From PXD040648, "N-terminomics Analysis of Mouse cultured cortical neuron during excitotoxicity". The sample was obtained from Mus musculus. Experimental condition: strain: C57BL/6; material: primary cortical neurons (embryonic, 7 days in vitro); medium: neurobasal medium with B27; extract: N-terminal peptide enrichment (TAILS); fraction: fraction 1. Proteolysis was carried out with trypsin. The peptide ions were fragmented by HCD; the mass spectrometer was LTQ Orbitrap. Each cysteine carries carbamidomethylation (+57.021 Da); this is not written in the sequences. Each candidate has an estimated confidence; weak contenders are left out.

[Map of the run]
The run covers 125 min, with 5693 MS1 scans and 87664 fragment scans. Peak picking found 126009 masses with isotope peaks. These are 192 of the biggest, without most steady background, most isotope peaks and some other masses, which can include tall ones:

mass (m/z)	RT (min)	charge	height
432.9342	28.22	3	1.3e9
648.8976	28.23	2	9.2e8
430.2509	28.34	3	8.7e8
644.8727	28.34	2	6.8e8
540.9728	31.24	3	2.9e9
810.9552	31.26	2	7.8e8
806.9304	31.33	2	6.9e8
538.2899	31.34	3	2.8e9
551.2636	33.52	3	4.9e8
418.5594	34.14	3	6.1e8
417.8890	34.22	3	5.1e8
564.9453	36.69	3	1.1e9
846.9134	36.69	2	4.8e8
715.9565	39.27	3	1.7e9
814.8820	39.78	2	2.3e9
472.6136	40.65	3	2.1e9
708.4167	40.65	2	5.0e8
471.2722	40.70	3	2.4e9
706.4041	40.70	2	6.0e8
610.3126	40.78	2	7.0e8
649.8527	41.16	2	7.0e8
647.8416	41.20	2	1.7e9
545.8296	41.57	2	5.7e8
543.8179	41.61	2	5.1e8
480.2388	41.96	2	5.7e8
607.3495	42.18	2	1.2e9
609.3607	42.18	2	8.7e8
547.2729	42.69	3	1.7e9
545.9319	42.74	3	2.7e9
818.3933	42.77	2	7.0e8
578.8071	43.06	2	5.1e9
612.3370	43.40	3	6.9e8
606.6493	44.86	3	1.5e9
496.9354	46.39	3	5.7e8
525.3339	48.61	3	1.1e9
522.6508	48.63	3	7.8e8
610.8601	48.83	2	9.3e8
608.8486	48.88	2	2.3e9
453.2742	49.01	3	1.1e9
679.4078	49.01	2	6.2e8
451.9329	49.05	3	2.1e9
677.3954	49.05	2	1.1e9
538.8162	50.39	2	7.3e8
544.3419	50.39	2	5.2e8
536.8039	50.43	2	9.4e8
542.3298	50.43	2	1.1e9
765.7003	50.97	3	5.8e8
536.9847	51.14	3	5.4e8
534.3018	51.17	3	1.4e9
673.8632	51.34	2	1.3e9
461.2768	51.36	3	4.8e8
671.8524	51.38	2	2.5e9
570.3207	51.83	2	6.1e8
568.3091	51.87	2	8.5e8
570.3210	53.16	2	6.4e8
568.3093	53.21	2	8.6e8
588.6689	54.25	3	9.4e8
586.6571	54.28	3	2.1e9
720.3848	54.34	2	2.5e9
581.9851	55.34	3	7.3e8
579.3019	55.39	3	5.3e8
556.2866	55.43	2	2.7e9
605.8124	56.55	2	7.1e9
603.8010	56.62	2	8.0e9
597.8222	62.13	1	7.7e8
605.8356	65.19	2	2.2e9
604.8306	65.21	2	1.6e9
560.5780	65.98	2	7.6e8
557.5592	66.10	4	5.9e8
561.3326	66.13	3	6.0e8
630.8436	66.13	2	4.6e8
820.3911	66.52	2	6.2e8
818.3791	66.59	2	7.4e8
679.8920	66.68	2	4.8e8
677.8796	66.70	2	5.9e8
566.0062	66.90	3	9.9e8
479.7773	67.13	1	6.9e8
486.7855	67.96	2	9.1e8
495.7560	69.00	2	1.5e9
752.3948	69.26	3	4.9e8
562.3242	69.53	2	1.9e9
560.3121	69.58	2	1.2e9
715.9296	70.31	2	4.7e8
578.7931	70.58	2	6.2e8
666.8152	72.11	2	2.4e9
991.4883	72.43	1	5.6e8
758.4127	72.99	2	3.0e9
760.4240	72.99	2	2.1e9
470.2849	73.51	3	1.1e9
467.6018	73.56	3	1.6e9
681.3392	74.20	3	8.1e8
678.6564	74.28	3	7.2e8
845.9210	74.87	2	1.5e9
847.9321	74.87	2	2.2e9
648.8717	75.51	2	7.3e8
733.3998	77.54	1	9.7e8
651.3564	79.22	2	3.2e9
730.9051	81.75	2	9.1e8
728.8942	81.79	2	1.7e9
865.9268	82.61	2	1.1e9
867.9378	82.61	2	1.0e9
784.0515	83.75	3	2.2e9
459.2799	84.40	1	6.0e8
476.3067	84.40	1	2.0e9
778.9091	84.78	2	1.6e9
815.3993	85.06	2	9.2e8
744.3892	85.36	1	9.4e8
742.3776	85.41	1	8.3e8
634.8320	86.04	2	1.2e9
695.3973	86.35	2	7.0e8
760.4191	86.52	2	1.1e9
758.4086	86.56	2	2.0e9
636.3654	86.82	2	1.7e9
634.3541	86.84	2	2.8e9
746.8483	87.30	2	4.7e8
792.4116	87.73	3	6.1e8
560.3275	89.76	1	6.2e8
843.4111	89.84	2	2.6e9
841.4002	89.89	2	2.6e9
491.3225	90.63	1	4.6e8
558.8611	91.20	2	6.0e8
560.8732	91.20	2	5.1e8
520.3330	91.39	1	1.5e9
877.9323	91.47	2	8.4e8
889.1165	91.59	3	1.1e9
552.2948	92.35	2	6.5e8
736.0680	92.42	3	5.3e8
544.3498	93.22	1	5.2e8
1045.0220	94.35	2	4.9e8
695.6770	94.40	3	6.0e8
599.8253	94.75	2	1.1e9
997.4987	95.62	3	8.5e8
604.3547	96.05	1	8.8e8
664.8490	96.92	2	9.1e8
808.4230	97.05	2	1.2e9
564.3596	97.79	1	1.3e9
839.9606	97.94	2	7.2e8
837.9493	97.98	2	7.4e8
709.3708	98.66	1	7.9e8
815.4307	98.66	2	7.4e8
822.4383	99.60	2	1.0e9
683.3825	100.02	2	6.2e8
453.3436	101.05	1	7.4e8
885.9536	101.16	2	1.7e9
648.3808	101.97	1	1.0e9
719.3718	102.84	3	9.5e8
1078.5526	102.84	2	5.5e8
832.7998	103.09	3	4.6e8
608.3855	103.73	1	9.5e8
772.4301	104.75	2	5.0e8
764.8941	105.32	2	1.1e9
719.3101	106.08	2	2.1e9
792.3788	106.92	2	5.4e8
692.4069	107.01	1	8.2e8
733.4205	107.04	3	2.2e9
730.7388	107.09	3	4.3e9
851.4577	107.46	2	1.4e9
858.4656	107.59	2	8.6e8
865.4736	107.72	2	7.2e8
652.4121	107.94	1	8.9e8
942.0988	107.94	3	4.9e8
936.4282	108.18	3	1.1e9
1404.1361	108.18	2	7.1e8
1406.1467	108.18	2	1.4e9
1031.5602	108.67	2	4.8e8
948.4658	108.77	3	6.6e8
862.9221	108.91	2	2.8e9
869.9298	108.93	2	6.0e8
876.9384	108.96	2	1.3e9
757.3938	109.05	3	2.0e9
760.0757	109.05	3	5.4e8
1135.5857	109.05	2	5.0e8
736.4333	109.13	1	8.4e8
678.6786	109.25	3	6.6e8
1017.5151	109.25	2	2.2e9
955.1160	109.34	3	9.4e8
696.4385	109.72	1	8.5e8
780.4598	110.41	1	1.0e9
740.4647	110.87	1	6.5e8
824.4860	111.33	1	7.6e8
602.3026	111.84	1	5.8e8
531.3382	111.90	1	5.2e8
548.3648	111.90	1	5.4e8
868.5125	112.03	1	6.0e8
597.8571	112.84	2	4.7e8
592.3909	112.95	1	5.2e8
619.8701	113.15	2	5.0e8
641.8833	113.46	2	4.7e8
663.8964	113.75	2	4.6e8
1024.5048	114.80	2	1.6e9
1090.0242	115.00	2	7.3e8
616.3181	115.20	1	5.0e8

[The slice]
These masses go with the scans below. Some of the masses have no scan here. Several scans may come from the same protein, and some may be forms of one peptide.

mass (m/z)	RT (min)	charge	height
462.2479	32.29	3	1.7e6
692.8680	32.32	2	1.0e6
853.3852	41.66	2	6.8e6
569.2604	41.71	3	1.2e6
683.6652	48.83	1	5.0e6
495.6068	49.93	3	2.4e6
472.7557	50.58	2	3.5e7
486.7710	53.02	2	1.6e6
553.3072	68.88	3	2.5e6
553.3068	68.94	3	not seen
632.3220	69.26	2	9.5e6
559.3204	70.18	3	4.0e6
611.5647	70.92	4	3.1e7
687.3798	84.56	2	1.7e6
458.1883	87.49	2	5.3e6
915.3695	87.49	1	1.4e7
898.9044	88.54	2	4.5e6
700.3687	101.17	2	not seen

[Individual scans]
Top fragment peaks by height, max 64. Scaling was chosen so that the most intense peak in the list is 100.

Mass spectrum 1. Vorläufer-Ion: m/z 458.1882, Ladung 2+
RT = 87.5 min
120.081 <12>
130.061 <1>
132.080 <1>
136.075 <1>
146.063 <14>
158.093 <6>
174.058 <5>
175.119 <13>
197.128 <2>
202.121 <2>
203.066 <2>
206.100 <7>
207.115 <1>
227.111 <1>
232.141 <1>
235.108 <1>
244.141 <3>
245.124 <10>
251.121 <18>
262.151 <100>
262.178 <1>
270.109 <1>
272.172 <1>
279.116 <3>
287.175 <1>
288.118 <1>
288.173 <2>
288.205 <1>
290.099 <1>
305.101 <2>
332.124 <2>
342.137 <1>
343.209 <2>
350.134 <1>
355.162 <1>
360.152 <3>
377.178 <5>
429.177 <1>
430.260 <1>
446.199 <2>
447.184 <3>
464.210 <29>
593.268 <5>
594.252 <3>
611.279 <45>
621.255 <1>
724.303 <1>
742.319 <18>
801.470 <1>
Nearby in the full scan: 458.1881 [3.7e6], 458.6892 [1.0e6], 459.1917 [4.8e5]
Peak annotations: y1 +R = 175.119 | y2 +S = 262.151 | y3 +D = 377.178 | y4 +S = 464.210 | y5 +F = 611.279 | y6 +M = 742.319 | b1 +(ac)-M = 174.058 | b2 +M = 305.101 | y1-NH3 = 158.093 | y2-H2O = 244.141 | y2-NH3 = 245.124 | y3-NH3 = 360.152 | y4-H2O = 446.199 | y4-NH3 = 447.184 | y5-H2O = 593.268 | y5-NH3 = 594.252 | y6-H2O = 724.303 | a1 = 146.063 | SD internal = 203.066 | FS-CO internal = 207.115 | FS internal = 235.108 | MF-CO internal = 251.121 | MF internal = 279.116 | SDS internal = 290.099 | FSD-H2O internal = 332.124 | FSD internal = 350.134 | imm F = 120.081
Plausible peptides:
  (ac)-MMFSDSR, probability 0.99

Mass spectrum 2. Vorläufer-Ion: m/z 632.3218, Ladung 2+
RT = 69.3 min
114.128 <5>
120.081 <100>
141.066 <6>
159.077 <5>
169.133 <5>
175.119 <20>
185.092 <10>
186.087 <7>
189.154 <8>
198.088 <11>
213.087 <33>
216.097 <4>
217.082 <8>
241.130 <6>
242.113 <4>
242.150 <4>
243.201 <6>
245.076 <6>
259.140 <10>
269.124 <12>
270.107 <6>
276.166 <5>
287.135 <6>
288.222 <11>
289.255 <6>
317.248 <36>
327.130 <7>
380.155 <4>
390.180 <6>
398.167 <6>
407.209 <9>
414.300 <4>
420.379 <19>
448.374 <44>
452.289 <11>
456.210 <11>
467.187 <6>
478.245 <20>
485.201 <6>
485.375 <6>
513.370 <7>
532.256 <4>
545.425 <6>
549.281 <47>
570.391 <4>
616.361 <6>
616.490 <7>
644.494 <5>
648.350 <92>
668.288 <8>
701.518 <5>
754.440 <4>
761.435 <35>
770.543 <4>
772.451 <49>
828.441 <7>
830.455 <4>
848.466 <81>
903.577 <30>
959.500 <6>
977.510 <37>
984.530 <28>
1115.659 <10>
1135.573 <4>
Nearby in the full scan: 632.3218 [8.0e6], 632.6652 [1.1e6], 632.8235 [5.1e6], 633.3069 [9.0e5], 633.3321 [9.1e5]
Peak annotations: y1 +R = 175.119 | y2 +T = 276.166 | y3 +M = 407.209 | y4 +A = 478.245 | y5 +A = 549.281 | y6 +V = 648.350 | y7 +I = 761.435 | y8 +S = 848.466 | y9 +E = 977.510 | y11 +GT = 1135.573 | b3 +AGG = 186.087 | b4 +T = 287.135 | y2-NH3 = 259.140 | y3-NH3 = 390.180 | y5-NH3 = 532.256 | y8-H2O = 830.455 | y9-H2O = 959.500 | b4-H2O = 269.124 | b5-H2O = 398.167 | b6-H2O = 485.201 | GT-H2O internal = 141.066 | GT internal = 159.077 | GGT-H2O internal = 198.088 | GGT internal = 216.097 | ES internal = 217.082 | VAA internal = 242.150
Plausible peptides:
  AGGTESIVAAMTR, probability 0.99

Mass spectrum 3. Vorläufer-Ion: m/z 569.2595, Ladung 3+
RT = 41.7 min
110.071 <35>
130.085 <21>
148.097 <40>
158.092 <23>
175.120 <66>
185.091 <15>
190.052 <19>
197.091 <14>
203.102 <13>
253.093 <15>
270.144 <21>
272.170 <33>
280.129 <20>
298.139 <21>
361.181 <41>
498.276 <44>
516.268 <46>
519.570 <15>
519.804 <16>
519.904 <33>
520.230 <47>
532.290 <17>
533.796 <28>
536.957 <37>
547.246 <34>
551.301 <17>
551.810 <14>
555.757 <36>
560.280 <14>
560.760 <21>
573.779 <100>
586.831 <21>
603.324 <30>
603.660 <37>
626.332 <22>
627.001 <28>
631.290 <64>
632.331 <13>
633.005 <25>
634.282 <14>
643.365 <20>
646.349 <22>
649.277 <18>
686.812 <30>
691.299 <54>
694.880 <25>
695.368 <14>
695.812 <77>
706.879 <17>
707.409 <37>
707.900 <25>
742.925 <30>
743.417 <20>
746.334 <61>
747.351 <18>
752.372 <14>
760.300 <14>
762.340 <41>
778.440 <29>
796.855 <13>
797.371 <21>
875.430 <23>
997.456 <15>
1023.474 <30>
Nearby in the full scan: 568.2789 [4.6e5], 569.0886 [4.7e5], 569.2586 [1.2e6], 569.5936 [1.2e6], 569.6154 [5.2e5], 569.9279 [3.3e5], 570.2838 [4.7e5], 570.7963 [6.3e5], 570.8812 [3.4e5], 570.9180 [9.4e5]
Peak annotations: y1 +R = 175.120 | y3 +GE = 361.181 | y5 +GE = 547.246 | y6 +S = 634.282 | y7 +G = 691.299 | y8 +A = 762.340 | y9 +L = 875.430 | y10++ +R = 516.268 | y11++ +D = 573.779 | y12++ +D = 631.290 | y13++ +E = 695.812 | y14++ +T = 746.334 | y15++ +T = 796.855 | y1-NH3 = 158.092 | y13-H2O++ = 686.812 | b2-H2O = 197.091 | b3-H2O = 298.139 | b9-H2O = 997.456 | TT-H2O internal = 185.091 | TT internal = 203.102
Plausible peptides:
  (ac)-ATTEDDRLAGSGEGER, probability 0.99

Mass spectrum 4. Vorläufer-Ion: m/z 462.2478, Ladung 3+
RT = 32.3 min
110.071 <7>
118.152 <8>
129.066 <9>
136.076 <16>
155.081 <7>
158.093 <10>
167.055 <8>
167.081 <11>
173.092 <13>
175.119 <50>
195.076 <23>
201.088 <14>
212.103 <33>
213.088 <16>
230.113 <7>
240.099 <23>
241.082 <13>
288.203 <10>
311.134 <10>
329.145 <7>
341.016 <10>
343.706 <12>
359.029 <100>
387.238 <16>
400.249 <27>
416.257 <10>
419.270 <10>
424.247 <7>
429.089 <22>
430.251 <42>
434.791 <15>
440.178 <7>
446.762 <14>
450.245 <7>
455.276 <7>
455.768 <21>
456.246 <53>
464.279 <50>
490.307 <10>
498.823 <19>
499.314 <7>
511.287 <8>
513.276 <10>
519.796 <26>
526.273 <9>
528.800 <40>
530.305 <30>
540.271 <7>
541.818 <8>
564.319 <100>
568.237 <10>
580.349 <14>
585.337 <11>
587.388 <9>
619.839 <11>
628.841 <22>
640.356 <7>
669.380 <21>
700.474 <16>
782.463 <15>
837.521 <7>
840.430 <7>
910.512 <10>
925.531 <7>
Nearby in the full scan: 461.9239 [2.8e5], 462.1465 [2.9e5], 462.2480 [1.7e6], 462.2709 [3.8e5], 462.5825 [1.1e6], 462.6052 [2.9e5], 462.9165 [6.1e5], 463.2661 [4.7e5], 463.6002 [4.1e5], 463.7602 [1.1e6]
Peak annotations: y1 +R = 175.119 | y2 +I = 288.203 | y4 +NQ = 530.305 | y5++ +R = 343.706 | y6++ +L = 400.249 | y7++ +Q = 464.279 | y8++ +E = 528.800 | y9++ +A = 564.319 | y10++ +E = 628.841 | b3 +QEA = 329.145 | y1-NH3 = 158.093 | y4-NH3 = 513.276 | y5-NH3 = 669.380 | y6-NH3 = 782.463 | y7-NH3++ = 455.768 | y8-H2O++ = 519.796 | y10-H2O++ = 619.839 | b2-H2O = 240.099 | b2-NH3 = 241.082 | b3-H2O = 311.134 | b4-H2O = 440.178 | b5-H2O = 568.237 | b9-H2O++ = 540.271 | a2 = 230.113 | precursor-H2O+++ = 456.246 | EA-CO internal = 173.092 | EA internal = 201.088
Plausible peptides:
  QEAEQLRNQIR, probability 0.99

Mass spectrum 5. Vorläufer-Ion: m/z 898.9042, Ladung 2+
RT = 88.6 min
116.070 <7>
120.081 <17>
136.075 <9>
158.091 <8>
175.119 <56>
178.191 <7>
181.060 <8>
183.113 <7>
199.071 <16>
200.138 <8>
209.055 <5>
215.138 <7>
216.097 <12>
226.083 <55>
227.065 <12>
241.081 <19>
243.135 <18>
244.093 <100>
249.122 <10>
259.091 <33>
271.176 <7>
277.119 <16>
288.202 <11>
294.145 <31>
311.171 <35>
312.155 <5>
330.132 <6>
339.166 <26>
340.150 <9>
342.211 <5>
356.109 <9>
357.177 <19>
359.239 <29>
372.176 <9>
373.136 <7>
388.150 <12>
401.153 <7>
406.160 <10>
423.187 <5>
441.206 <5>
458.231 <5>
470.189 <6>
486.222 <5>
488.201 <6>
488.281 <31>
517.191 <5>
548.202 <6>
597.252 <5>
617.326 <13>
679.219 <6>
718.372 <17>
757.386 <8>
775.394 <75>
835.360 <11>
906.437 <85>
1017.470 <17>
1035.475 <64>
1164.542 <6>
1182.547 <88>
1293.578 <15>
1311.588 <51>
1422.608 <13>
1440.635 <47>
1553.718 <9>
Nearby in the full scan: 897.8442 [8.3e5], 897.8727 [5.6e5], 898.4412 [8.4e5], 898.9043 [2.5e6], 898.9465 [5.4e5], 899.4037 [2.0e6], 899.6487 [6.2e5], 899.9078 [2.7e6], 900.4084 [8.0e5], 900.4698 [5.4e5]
Peak annotations: y1 +R = 175.119 | y2 +I = 288.202 | y3 +A = 359.239 | y4 +E = 488.281 | y5 +E = 617.326 | y6 +T = 718.372 | y7 +G = 775.394 | y8 +M = 906.437 | y9 +E = 1035.475 | y10 +F = 1182.547 | y11 +E = 1311.588 | y12 +E = 1440.635 | y13 +I = 1553.718 | b2 +EN = 244.093 | b3 +I = 357.177 | b4 +E = 486.222 | y1-NH3 = 158.091 | y2-NH3 = 271.176 | y3-NH3 = 342.211 | y7-H2O = 757.386 | y9-H2O = 1017.470 | y10-H2O = 1164.542 | y11-H2O = 1293.578 | y12-H2O = 1422.608 | b2-H2O = 226.083 | b2-NH3 = 227.065 | b3-H2O = 339.166 | b3-NH3 = 340.150 | b5-H2O = 597.252 | a2 = 216.097 | IE-CO internal = 215.138 | EE-H2O internal = 241.081 | IE internal = 243.135 | EF-CO internal = 249.122 | EE internal = 259.091 | EF internal = 277.119 | EEA internal = 330.132 | IEE internal = 372.176 | EEF-H2O internal = 388.150 | EEF internal = 406.160 | imm F = 120.081
Plausible peptides:
  ENIEEFEMGTEEAIR, probability 0.99

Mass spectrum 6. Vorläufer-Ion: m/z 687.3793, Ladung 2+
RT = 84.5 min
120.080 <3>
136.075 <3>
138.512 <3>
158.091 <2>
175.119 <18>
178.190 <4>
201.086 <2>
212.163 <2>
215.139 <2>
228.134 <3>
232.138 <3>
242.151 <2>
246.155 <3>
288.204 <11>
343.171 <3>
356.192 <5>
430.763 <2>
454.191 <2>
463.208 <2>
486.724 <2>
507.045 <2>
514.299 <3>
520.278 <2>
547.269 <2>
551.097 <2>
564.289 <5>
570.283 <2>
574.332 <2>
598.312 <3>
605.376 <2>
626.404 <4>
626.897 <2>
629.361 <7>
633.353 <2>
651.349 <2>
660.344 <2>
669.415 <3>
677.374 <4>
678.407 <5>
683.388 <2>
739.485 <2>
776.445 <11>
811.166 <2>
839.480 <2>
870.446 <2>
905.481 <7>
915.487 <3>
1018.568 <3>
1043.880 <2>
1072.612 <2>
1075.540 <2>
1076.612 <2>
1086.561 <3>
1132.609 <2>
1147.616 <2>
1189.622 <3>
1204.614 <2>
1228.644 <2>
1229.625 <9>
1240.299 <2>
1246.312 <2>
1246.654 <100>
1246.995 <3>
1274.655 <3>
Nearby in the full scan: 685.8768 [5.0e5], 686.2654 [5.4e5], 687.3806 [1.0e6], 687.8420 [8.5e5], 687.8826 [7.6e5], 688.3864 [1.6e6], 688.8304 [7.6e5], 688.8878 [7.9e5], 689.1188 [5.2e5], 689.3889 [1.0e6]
Peak annotations: y1 +R = 175.119 | y2 +A = 246.155 | y5 +GFN = 564.289 | y6 +L = 677.374 | y7 +V = 776.445 | y8 +E = 905.481 | y9 +I = 1018.568 | y10 +N = 1132.609 | y11 +G = 1189.622 | y12 +G = 1246.654 | b3 +(me2)-VGG = 242.151 | b4 +N = 356.192 | b6 +IE = 598.312 | y1-NH3 = 158.091 | y3-NH3 = 343.171 | y5-NH3 = 547.269 | y6-NH3 = 660.344 | y12-H2O = 1228.644 | y12-NH3 = 1229.625 | NI internal = 228.134 | imm F = 120.080
Plausible peptides:
  (me2)-VGGNIEVLGFNAR, probability 0.90

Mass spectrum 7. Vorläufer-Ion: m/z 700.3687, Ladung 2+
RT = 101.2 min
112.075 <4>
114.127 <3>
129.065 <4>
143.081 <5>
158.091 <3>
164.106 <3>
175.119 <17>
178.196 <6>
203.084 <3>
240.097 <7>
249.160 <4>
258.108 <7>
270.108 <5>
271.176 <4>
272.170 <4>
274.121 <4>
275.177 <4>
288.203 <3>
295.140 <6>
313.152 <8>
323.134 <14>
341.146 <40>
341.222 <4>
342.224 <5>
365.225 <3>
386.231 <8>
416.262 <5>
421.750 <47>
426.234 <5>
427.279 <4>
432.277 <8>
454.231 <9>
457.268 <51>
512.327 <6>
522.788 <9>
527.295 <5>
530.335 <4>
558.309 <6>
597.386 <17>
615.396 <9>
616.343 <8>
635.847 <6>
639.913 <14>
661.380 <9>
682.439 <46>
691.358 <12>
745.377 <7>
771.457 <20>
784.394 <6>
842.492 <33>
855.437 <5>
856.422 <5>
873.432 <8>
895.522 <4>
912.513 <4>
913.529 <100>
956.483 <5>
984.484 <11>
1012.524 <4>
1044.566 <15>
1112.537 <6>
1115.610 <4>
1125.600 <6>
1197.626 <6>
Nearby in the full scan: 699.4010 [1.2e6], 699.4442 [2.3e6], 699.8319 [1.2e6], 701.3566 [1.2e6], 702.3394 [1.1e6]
Peak annotations: y1 +R = 175.119 | y2 +L = 288.203 | y3 +Q = 416.262 | y5 +AE = 616.343 | y6 +E = 745.377 | y7 +Q = 873.432 | y10++ +QLR = 635.847 | b2 +EQ = 258.108 | b4 +LR = 527.295 | b6 +QE = 784.394 | b7 +A = 855.437 | b8 +E = 984.484 | b9 +Q = 1112.537 | y1-NH3 = 158.091 | y2-NH3 = 271.176 | y7-NH3 = 856.422 | y8-NH3 = 1012.524 | y9-NH3 = 1125.600 | b2-H2O = 240.097 | a8 = 956.483 | precursor-H2O++ = 691.358
Plausible peptides:
  EQLRQEAEQLR, probability 0.99

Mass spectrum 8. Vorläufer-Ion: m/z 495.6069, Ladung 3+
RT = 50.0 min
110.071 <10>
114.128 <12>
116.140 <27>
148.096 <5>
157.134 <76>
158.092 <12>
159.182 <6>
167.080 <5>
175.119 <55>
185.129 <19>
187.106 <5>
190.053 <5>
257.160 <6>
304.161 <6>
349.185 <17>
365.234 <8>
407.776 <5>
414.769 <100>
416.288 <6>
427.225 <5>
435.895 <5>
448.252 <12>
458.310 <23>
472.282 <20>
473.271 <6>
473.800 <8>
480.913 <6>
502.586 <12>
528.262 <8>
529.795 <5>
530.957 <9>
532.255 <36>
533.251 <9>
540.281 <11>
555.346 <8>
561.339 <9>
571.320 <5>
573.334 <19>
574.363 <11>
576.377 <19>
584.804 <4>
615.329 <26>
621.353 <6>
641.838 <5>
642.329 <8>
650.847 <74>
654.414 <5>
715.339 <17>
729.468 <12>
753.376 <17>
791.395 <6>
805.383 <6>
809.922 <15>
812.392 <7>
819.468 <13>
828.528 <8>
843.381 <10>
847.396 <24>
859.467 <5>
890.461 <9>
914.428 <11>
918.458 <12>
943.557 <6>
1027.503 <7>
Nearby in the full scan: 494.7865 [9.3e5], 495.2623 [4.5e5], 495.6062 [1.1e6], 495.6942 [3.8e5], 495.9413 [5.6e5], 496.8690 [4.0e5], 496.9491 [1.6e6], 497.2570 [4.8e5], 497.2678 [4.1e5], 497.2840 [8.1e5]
Peak annotations: y1 +R = 175.119 | y4 +AIV = 458.310 | y5 +D = 573.334 | y6 +K(me2) = 729.468 | y6++ = 365.234 | y7 +V = 828.528 | y7++ = 414.769 | y8 +D = 943.557 | y8++ = 472.282 | y9++ +D = 529.795 | y11++ +GN = 615.329 | y12++ +A = 650.847 | b2 +AI = 185.129 | b10 = 1027.503 | y1-NH3 = 158.092 | y2-NH3 = 257.160 | y12-H2O++ = 641.838 | y12-NH3++ = 642.329 | a2 = 157.134
Plausible peptides:
  AIAGNDDVK(me2)DAIVR, probability 0.90

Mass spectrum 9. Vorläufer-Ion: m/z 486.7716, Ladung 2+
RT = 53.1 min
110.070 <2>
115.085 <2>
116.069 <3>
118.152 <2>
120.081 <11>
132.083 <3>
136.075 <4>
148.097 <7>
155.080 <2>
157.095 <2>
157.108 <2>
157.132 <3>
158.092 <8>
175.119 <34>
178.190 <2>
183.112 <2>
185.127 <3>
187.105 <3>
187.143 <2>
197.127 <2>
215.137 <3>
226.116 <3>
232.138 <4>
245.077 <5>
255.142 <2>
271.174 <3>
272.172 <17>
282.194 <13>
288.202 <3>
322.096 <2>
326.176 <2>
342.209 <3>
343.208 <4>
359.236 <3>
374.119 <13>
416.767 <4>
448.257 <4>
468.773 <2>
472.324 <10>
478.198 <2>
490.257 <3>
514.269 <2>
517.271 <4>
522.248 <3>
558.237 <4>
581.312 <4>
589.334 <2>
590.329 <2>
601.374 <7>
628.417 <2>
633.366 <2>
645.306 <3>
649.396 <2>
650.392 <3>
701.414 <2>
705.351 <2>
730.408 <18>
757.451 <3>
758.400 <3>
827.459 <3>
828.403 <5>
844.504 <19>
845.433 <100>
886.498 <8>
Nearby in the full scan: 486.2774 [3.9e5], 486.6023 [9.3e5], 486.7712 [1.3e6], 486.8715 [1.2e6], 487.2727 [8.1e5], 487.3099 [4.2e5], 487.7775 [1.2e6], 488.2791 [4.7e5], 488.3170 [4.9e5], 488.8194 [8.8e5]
Peak annotations: y1 +R = 175.119 | y2 +L = 288.202 | y3 +A = 359.236 | y4 +I = 472.324 | y5 +E = 601.374 | y6 +E = 730.408 | y7 +D = 845.433 | y1-H2O = 157.108 | y1-NH3 = 158.092 | y2-NH3 = 271.174 | y3-NH3 = 342.209 | y7-NH3 = 828.403 | a2 = 215.137 | IA-CO internal = 157.132 | IA internal = 185.127 | DE internal = 245.077 | DEE internal = 374.119
Plausible peptides:
  (me2)-VDEEIALR, probability 0.90

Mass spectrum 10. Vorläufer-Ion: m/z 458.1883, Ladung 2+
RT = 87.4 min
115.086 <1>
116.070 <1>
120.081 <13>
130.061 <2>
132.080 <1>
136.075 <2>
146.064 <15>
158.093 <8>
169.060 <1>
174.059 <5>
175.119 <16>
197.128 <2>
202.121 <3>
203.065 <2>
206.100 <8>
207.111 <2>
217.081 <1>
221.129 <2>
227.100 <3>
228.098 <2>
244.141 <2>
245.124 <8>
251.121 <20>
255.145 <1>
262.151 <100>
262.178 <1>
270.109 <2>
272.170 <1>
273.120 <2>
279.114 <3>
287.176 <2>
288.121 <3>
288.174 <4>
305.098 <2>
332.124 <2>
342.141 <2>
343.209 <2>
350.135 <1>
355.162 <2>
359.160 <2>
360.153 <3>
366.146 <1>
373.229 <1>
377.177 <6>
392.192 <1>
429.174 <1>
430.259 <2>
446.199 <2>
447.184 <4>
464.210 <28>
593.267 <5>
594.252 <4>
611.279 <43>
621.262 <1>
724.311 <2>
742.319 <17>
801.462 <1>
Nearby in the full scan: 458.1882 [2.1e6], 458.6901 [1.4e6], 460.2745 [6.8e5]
The same precursor as scan 1 and at about the same time. The peaks in common include scan 1's b1, b2, y1, y2, y3, y4, y5 and y6.
Peak annotations: y1 +R = 175.119 | y2 +S = 262.151 | y3 +D = 377.177 | y4 +S = 464.210 | y5 +F = 611.279 | y6 +M = 742.319 | b1 +(ac)-M = 174.059 | b2 +M = 305.098 | y1-NH3 = 158.093 | y2-H2O = 244.141 | y2-NH3 = 245.124 | y3-NH3 = 360.153 | y4-H2O = 446.199 | y4-NH3 = 447.184 | y5-H2O = 593.267 | y5-NH3 = 594.252 | y6-H2O = 724.311 | a1 = 146.064 | SD internal = 203.065 | MF-CO internal = 251.121 | MF internal = 279.114 | FSD-H2O internal = 332.124 | FSD internal = 350.135 | MFS internal = 366.146 | imm F = 120.081
Plausible peptides:
  (ac)-MMFSDSR, probability 0.99

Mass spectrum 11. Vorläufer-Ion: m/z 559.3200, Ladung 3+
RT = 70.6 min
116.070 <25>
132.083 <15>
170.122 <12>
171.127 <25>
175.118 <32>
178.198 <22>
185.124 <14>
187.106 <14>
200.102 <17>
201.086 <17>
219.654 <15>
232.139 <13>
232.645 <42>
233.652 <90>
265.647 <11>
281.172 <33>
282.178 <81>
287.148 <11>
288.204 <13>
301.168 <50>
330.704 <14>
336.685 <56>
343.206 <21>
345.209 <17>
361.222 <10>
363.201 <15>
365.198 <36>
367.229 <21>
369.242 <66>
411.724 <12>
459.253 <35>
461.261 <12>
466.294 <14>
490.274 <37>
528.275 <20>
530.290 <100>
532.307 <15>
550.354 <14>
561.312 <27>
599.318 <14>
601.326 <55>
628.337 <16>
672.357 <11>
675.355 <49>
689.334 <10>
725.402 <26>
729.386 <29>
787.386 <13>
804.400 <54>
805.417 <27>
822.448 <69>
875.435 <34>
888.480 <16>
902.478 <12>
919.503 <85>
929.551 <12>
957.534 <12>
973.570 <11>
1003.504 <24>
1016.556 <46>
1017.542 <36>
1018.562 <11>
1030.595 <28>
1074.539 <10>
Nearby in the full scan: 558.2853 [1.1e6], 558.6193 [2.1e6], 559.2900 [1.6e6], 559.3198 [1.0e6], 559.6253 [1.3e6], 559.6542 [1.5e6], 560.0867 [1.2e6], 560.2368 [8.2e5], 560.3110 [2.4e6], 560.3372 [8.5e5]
Peak annotations: y1 +R = 175.118 | y6 = 628.337 | y7 +P = 725.402 | y7++ = 363.201 | y8 +P = 822.448 | y8++ = 411.724 | y9 +P = 919.503 | y10 +P = 1016.556 | b4 = 369.242 | b5 +P = 466.294 | y8-NH3 = 805.417 | y9-NH3 = 902.478 | b11-H2O = 1030.595
Plausible peptides:
  (me2+4)-AAPPPPPPPPPPLGADR, probability 0.90

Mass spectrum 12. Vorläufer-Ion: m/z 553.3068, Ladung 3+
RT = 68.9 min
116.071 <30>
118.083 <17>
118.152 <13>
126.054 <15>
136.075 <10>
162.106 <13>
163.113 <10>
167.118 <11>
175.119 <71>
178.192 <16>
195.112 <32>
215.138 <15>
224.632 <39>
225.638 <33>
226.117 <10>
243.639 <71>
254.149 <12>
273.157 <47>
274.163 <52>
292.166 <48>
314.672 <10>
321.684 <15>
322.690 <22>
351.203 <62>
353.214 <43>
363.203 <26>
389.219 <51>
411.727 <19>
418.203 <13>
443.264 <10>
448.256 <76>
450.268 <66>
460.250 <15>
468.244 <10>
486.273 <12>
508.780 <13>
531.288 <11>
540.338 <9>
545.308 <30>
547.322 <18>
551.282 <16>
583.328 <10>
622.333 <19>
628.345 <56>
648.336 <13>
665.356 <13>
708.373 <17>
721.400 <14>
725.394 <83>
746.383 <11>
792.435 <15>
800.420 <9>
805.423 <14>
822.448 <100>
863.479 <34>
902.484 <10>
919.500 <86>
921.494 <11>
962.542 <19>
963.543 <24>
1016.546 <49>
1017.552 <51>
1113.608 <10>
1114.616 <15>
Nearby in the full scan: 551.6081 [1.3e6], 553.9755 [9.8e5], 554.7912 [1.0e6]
Peak annotations: nothing assigned
Plausible peptides: unassigned

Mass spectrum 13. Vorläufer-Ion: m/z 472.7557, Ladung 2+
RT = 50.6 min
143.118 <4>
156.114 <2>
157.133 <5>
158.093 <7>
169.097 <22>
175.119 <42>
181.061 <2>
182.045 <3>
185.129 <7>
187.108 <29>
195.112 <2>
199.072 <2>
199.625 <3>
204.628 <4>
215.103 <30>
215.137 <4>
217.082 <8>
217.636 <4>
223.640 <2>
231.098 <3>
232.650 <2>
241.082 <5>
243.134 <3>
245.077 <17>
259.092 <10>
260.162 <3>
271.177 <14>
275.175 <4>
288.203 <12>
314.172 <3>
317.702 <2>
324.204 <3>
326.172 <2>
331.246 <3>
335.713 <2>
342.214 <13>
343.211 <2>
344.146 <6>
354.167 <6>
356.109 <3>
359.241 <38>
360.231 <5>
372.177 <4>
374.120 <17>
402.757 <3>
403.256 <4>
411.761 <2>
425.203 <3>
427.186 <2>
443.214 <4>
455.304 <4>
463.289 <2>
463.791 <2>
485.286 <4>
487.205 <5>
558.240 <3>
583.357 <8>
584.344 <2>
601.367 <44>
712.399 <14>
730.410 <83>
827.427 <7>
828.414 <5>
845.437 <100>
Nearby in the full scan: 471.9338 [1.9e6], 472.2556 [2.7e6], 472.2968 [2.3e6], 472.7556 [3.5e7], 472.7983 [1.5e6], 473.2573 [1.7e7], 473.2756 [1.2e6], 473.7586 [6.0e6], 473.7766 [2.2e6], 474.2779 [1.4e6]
Against scan 9, this peptide measures about 28.03 Da lighter. Shared peaks include that scan's y1, y2, y3, y5, y6 and y7.
Peak annotations: y1 +R = 175.119 | y2 +L = 288.203 | y3 +A = 359.241 | y5 +EI = 601.367 | y6 +E = 730.410 | y7 +D = 845.437 | b2 +VD = 215.103 | b3 +E = 344.146 | y1-NH3 = 158.093 | y2-NH3 = 271.177 | y3-NH3 = 342.214 | y5-H2O = 583.357 | y5-NH3 = 584.344 | y6-H2O = 712.399 | y7-H2O = 827.427 | y7-NH3 = 828.414 | a2 = 187.108 | IA-CO internal = 157.133 | IA internal = 185.129 | EI-CO internal = 215.137 | DE-CO internal = 217.082 | EE-CO internal = 231.098 | EE-H2O internal = 241.082 | EI internal = 243.134 | DE internal = 245.077 | EE internal = 259.092 | EIA internal = 314.172 | EEI-H2O internal = 354.167 | DEE-H2O internal = 356.109 | EEI internal = 372.177 | DEE internal = 374.120 | EEIA internal = 443.214 | DEEI internal = 487.205
Plausible peptides:
  VDEEIALR, probability 0.99

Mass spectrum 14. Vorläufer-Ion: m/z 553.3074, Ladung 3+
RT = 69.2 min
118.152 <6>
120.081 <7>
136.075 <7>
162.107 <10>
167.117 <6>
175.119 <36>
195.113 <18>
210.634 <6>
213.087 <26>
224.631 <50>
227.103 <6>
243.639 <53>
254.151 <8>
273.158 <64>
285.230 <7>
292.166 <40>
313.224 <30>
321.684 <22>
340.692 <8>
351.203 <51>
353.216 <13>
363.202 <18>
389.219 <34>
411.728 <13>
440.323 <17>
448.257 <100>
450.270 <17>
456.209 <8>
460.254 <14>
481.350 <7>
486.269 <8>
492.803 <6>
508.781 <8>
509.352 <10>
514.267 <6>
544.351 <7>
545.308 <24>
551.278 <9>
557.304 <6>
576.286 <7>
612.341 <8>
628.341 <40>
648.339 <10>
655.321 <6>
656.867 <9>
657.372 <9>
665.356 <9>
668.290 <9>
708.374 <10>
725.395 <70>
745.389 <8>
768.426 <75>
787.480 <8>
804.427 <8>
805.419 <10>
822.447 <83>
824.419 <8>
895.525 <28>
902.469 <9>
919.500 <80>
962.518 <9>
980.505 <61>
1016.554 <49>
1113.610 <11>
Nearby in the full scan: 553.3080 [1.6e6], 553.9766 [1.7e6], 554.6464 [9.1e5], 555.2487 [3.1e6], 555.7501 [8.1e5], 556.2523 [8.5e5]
Peak annotations: nothing assigned
Plausible peptides: no reliable match

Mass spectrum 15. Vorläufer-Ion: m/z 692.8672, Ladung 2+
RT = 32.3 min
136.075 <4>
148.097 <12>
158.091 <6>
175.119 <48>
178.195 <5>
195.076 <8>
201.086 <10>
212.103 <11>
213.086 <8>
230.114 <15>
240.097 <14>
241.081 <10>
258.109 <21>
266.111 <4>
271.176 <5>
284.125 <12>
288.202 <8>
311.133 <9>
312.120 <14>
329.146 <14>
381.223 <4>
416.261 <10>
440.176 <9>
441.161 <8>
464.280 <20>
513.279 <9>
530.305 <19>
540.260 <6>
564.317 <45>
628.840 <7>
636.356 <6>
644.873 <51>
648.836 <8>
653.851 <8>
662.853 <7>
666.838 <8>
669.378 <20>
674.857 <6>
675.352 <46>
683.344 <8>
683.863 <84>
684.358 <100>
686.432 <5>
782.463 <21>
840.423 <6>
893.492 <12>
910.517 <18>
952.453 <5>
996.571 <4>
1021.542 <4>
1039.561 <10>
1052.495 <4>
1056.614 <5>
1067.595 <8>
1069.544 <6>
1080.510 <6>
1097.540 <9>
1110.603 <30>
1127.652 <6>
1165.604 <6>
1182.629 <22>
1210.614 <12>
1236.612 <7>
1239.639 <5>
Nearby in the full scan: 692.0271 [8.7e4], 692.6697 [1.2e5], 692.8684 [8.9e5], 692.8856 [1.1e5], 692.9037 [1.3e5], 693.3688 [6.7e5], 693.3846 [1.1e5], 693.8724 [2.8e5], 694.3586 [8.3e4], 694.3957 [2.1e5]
The same neutral mass as scan 4, in a different charge state and at about the same time. Recurring here: that scan's b3, y1, y2, y4, y7++, y9++ and y10++.
Peak annotations: y1 +R = 175.119 | y2 +I = 288.202 | y3 +Q = 416.261 | y4 +N = 530.305 | y7++ +QLR = 464.280 | y9++ +AE = 564.317 | y10++ +E = 628.840 | b2 +QE = 258.109 | b3 +A = 329.146 | b9 = 1097.540 | b10 +I = 1210.614 | y1-NH3 = 158.091 | y2-NH3 = 271.176 | y4-NH3 = 513.279 | y5-NH3 = 669.378 | y6-NH3 = 782.463 | y7-NH3 = 910.517 | y8-NH3 = 1039.561 | y9-NH3 = 1110.603 | y10-NH3 = 1239.639 | b2-H2O = 240.097 | b2-NH3 = 241.081 | b3-H2O = 311.133 | b3-NH3 = 312.120 | b4-H2O = 440.176 | b4-NH3 = 441.161 | b8-NH3 = 952.453 | b9-NH3 = 1080.510 | b9-H2O++ = 540.260 | a2 = 230.114 | a9 = 1069.544 | a10 = 1182.629 | precursor-H2O++ = 683.863 | precursor-NH3++ = 684.358 | EA internal = 201.086
Plausible peptides:
  QEAEQLRNQIR, probability 0.99

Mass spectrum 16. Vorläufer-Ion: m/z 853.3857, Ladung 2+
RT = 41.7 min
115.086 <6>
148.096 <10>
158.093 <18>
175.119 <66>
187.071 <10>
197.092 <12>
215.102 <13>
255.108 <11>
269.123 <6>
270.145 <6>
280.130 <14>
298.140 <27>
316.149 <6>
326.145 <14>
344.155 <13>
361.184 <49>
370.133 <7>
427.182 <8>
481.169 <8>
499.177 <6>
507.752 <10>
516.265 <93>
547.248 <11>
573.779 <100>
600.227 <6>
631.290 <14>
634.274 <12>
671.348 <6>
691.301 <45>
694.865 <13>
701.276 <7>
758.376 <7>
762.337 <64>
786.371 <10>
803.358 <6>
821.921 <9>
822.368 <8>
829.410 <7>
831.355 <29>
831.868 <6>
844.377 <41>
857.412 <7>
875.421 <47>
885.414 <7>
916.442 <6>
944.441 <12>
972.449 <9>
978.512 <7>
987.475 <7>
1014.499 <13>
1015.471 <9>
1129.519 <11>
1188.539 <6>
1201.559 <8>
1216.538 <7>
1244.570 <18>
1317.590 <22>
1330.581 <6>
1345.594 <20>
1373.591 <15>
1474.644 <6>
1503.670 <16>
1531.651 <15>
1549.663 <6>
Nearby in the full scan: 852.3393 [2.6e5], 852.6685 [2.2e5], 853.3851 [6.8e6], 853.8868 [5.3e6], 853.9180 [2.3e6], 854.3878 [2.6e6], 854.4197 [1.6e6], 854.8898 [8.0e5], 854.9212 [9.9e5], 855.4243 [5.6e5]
The same neutral mass as scan 3, at another charge and at about the same time. The peaks in common include that scan's y5, y6, y7, y8, y9, y10++, y11++ and y12++.
Peak annotations: y1 +R = 175.119 | y3 +GE = 361.184 | y5 +GE = 547.248 | y6 +S = 634.274 | y7 +G = 691.301 | y8 +A = 762.337 | y9 +L = 875.421 | y10++ +R = 516.265 | y11++ +D = 573.779 | y12++ +D = 631.290 | b2 +(ac)-AT = 215.102 | b3 +T = 316.149 | b7 = 831.355 | b8 +L = 944.441 | b9 +A = 1015.471 | b12 +GSG = 1216.538 | b13 +E = 1345.594 | b15 +GE = 1531.651 | y1-NH3 = 158.093 | y3-NH3 = 344.155 | y9-H2O = 857.412 | y10-NH3 = 1014.499 | y10-NH3++ = 507.752 | y11-NH3 = 1129.519 | y13-NH3 = 1373.591 | y14-NH3 = 1474.644 | b2-H2O = 197.092 | b3-H2O = 298.140 | b4-H2O = 427.182 | a7 = 803.358 | a8 = 916.442 | a9 = 987.475 | a13 = 1317.590 | precursor-H2O++ = 844.377 | GE internal = 187.071
Plausible peptides:
  (ac)-ATTEDDRLAGSGEGER, probability 0.99

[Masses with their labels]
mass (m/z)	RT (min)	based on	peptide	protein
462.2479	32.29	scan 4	QEAEQLRNQIR	Gnb2
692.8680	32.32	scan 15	QEAEQLRNQIR	Gnb2
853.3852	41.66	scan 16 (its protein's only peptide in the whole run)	(ac)-ATTEDDRLAGSGEGER	Pggt1b (rests on one peptide)
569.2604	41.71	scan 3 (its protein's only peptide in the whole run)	(ac)-ATTEDDRLAGSGEGER	Pggt1b (rests on one peptide)
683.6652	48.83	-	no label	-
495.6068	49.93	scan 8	AIAGNDDVK(me2)DAIVR	Armc6
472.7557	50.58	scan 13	VDEEIALR	Ppp3cb
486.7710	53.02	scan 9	(me2)-VDEEIALR	Ppp3cb
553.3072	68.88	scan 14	no label	-
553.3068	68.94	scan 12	no label	-
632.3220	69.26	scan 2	AGGTESIVAAMTR	Armc6
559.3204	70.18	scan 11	(me2+4)-AAPPPPPPPPPPLGADR	Ppp3cb
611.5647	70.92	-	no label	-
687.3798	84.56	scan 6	(me2)-VGGNIEVLGFNAR	Chd5 (or a close relative)
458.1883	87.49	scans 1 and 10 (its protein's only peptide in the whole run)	(ac)-MMFSDSR	Acin1 (or a close relative) (rests on one peptide)
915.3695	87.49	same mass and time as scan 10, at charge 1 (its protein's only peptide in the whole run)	(ac)-MMFSDSR	Acin1 (or a close relative) (rests on one peptide)
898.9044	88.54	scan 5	ENIEEFEMGTEEAIR	Armc6
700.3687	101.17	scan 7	EQLRQEAEQLR	Gnb2 (or a close relative)

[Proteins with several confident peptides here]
- Scans 2, 5 and 8: 3 peptides of Armadillo repeat-containing protein 6 (Armc6, Q8BNU0). These scans cover residues 17-31 and 320-346 of its 468 residues.
- Scans 4, 7 and 15: 2 peptides of Guanine nucleotide-binding protein G(I)/G(S)/G(T) subunit beta-2 (Gnb2, P62880). These scans cover residues 5-19 of its 340 residues. 1 of the peptides could also come from a close relative.
- Scans 9, 11 and 13: 2 peptides of Serine/threonine-protein phosphatase 2B catalytic subunit beta isoform (Ppp3cb, P48453). These scans cover residues 9-25 and 65-72 of its 525 residues.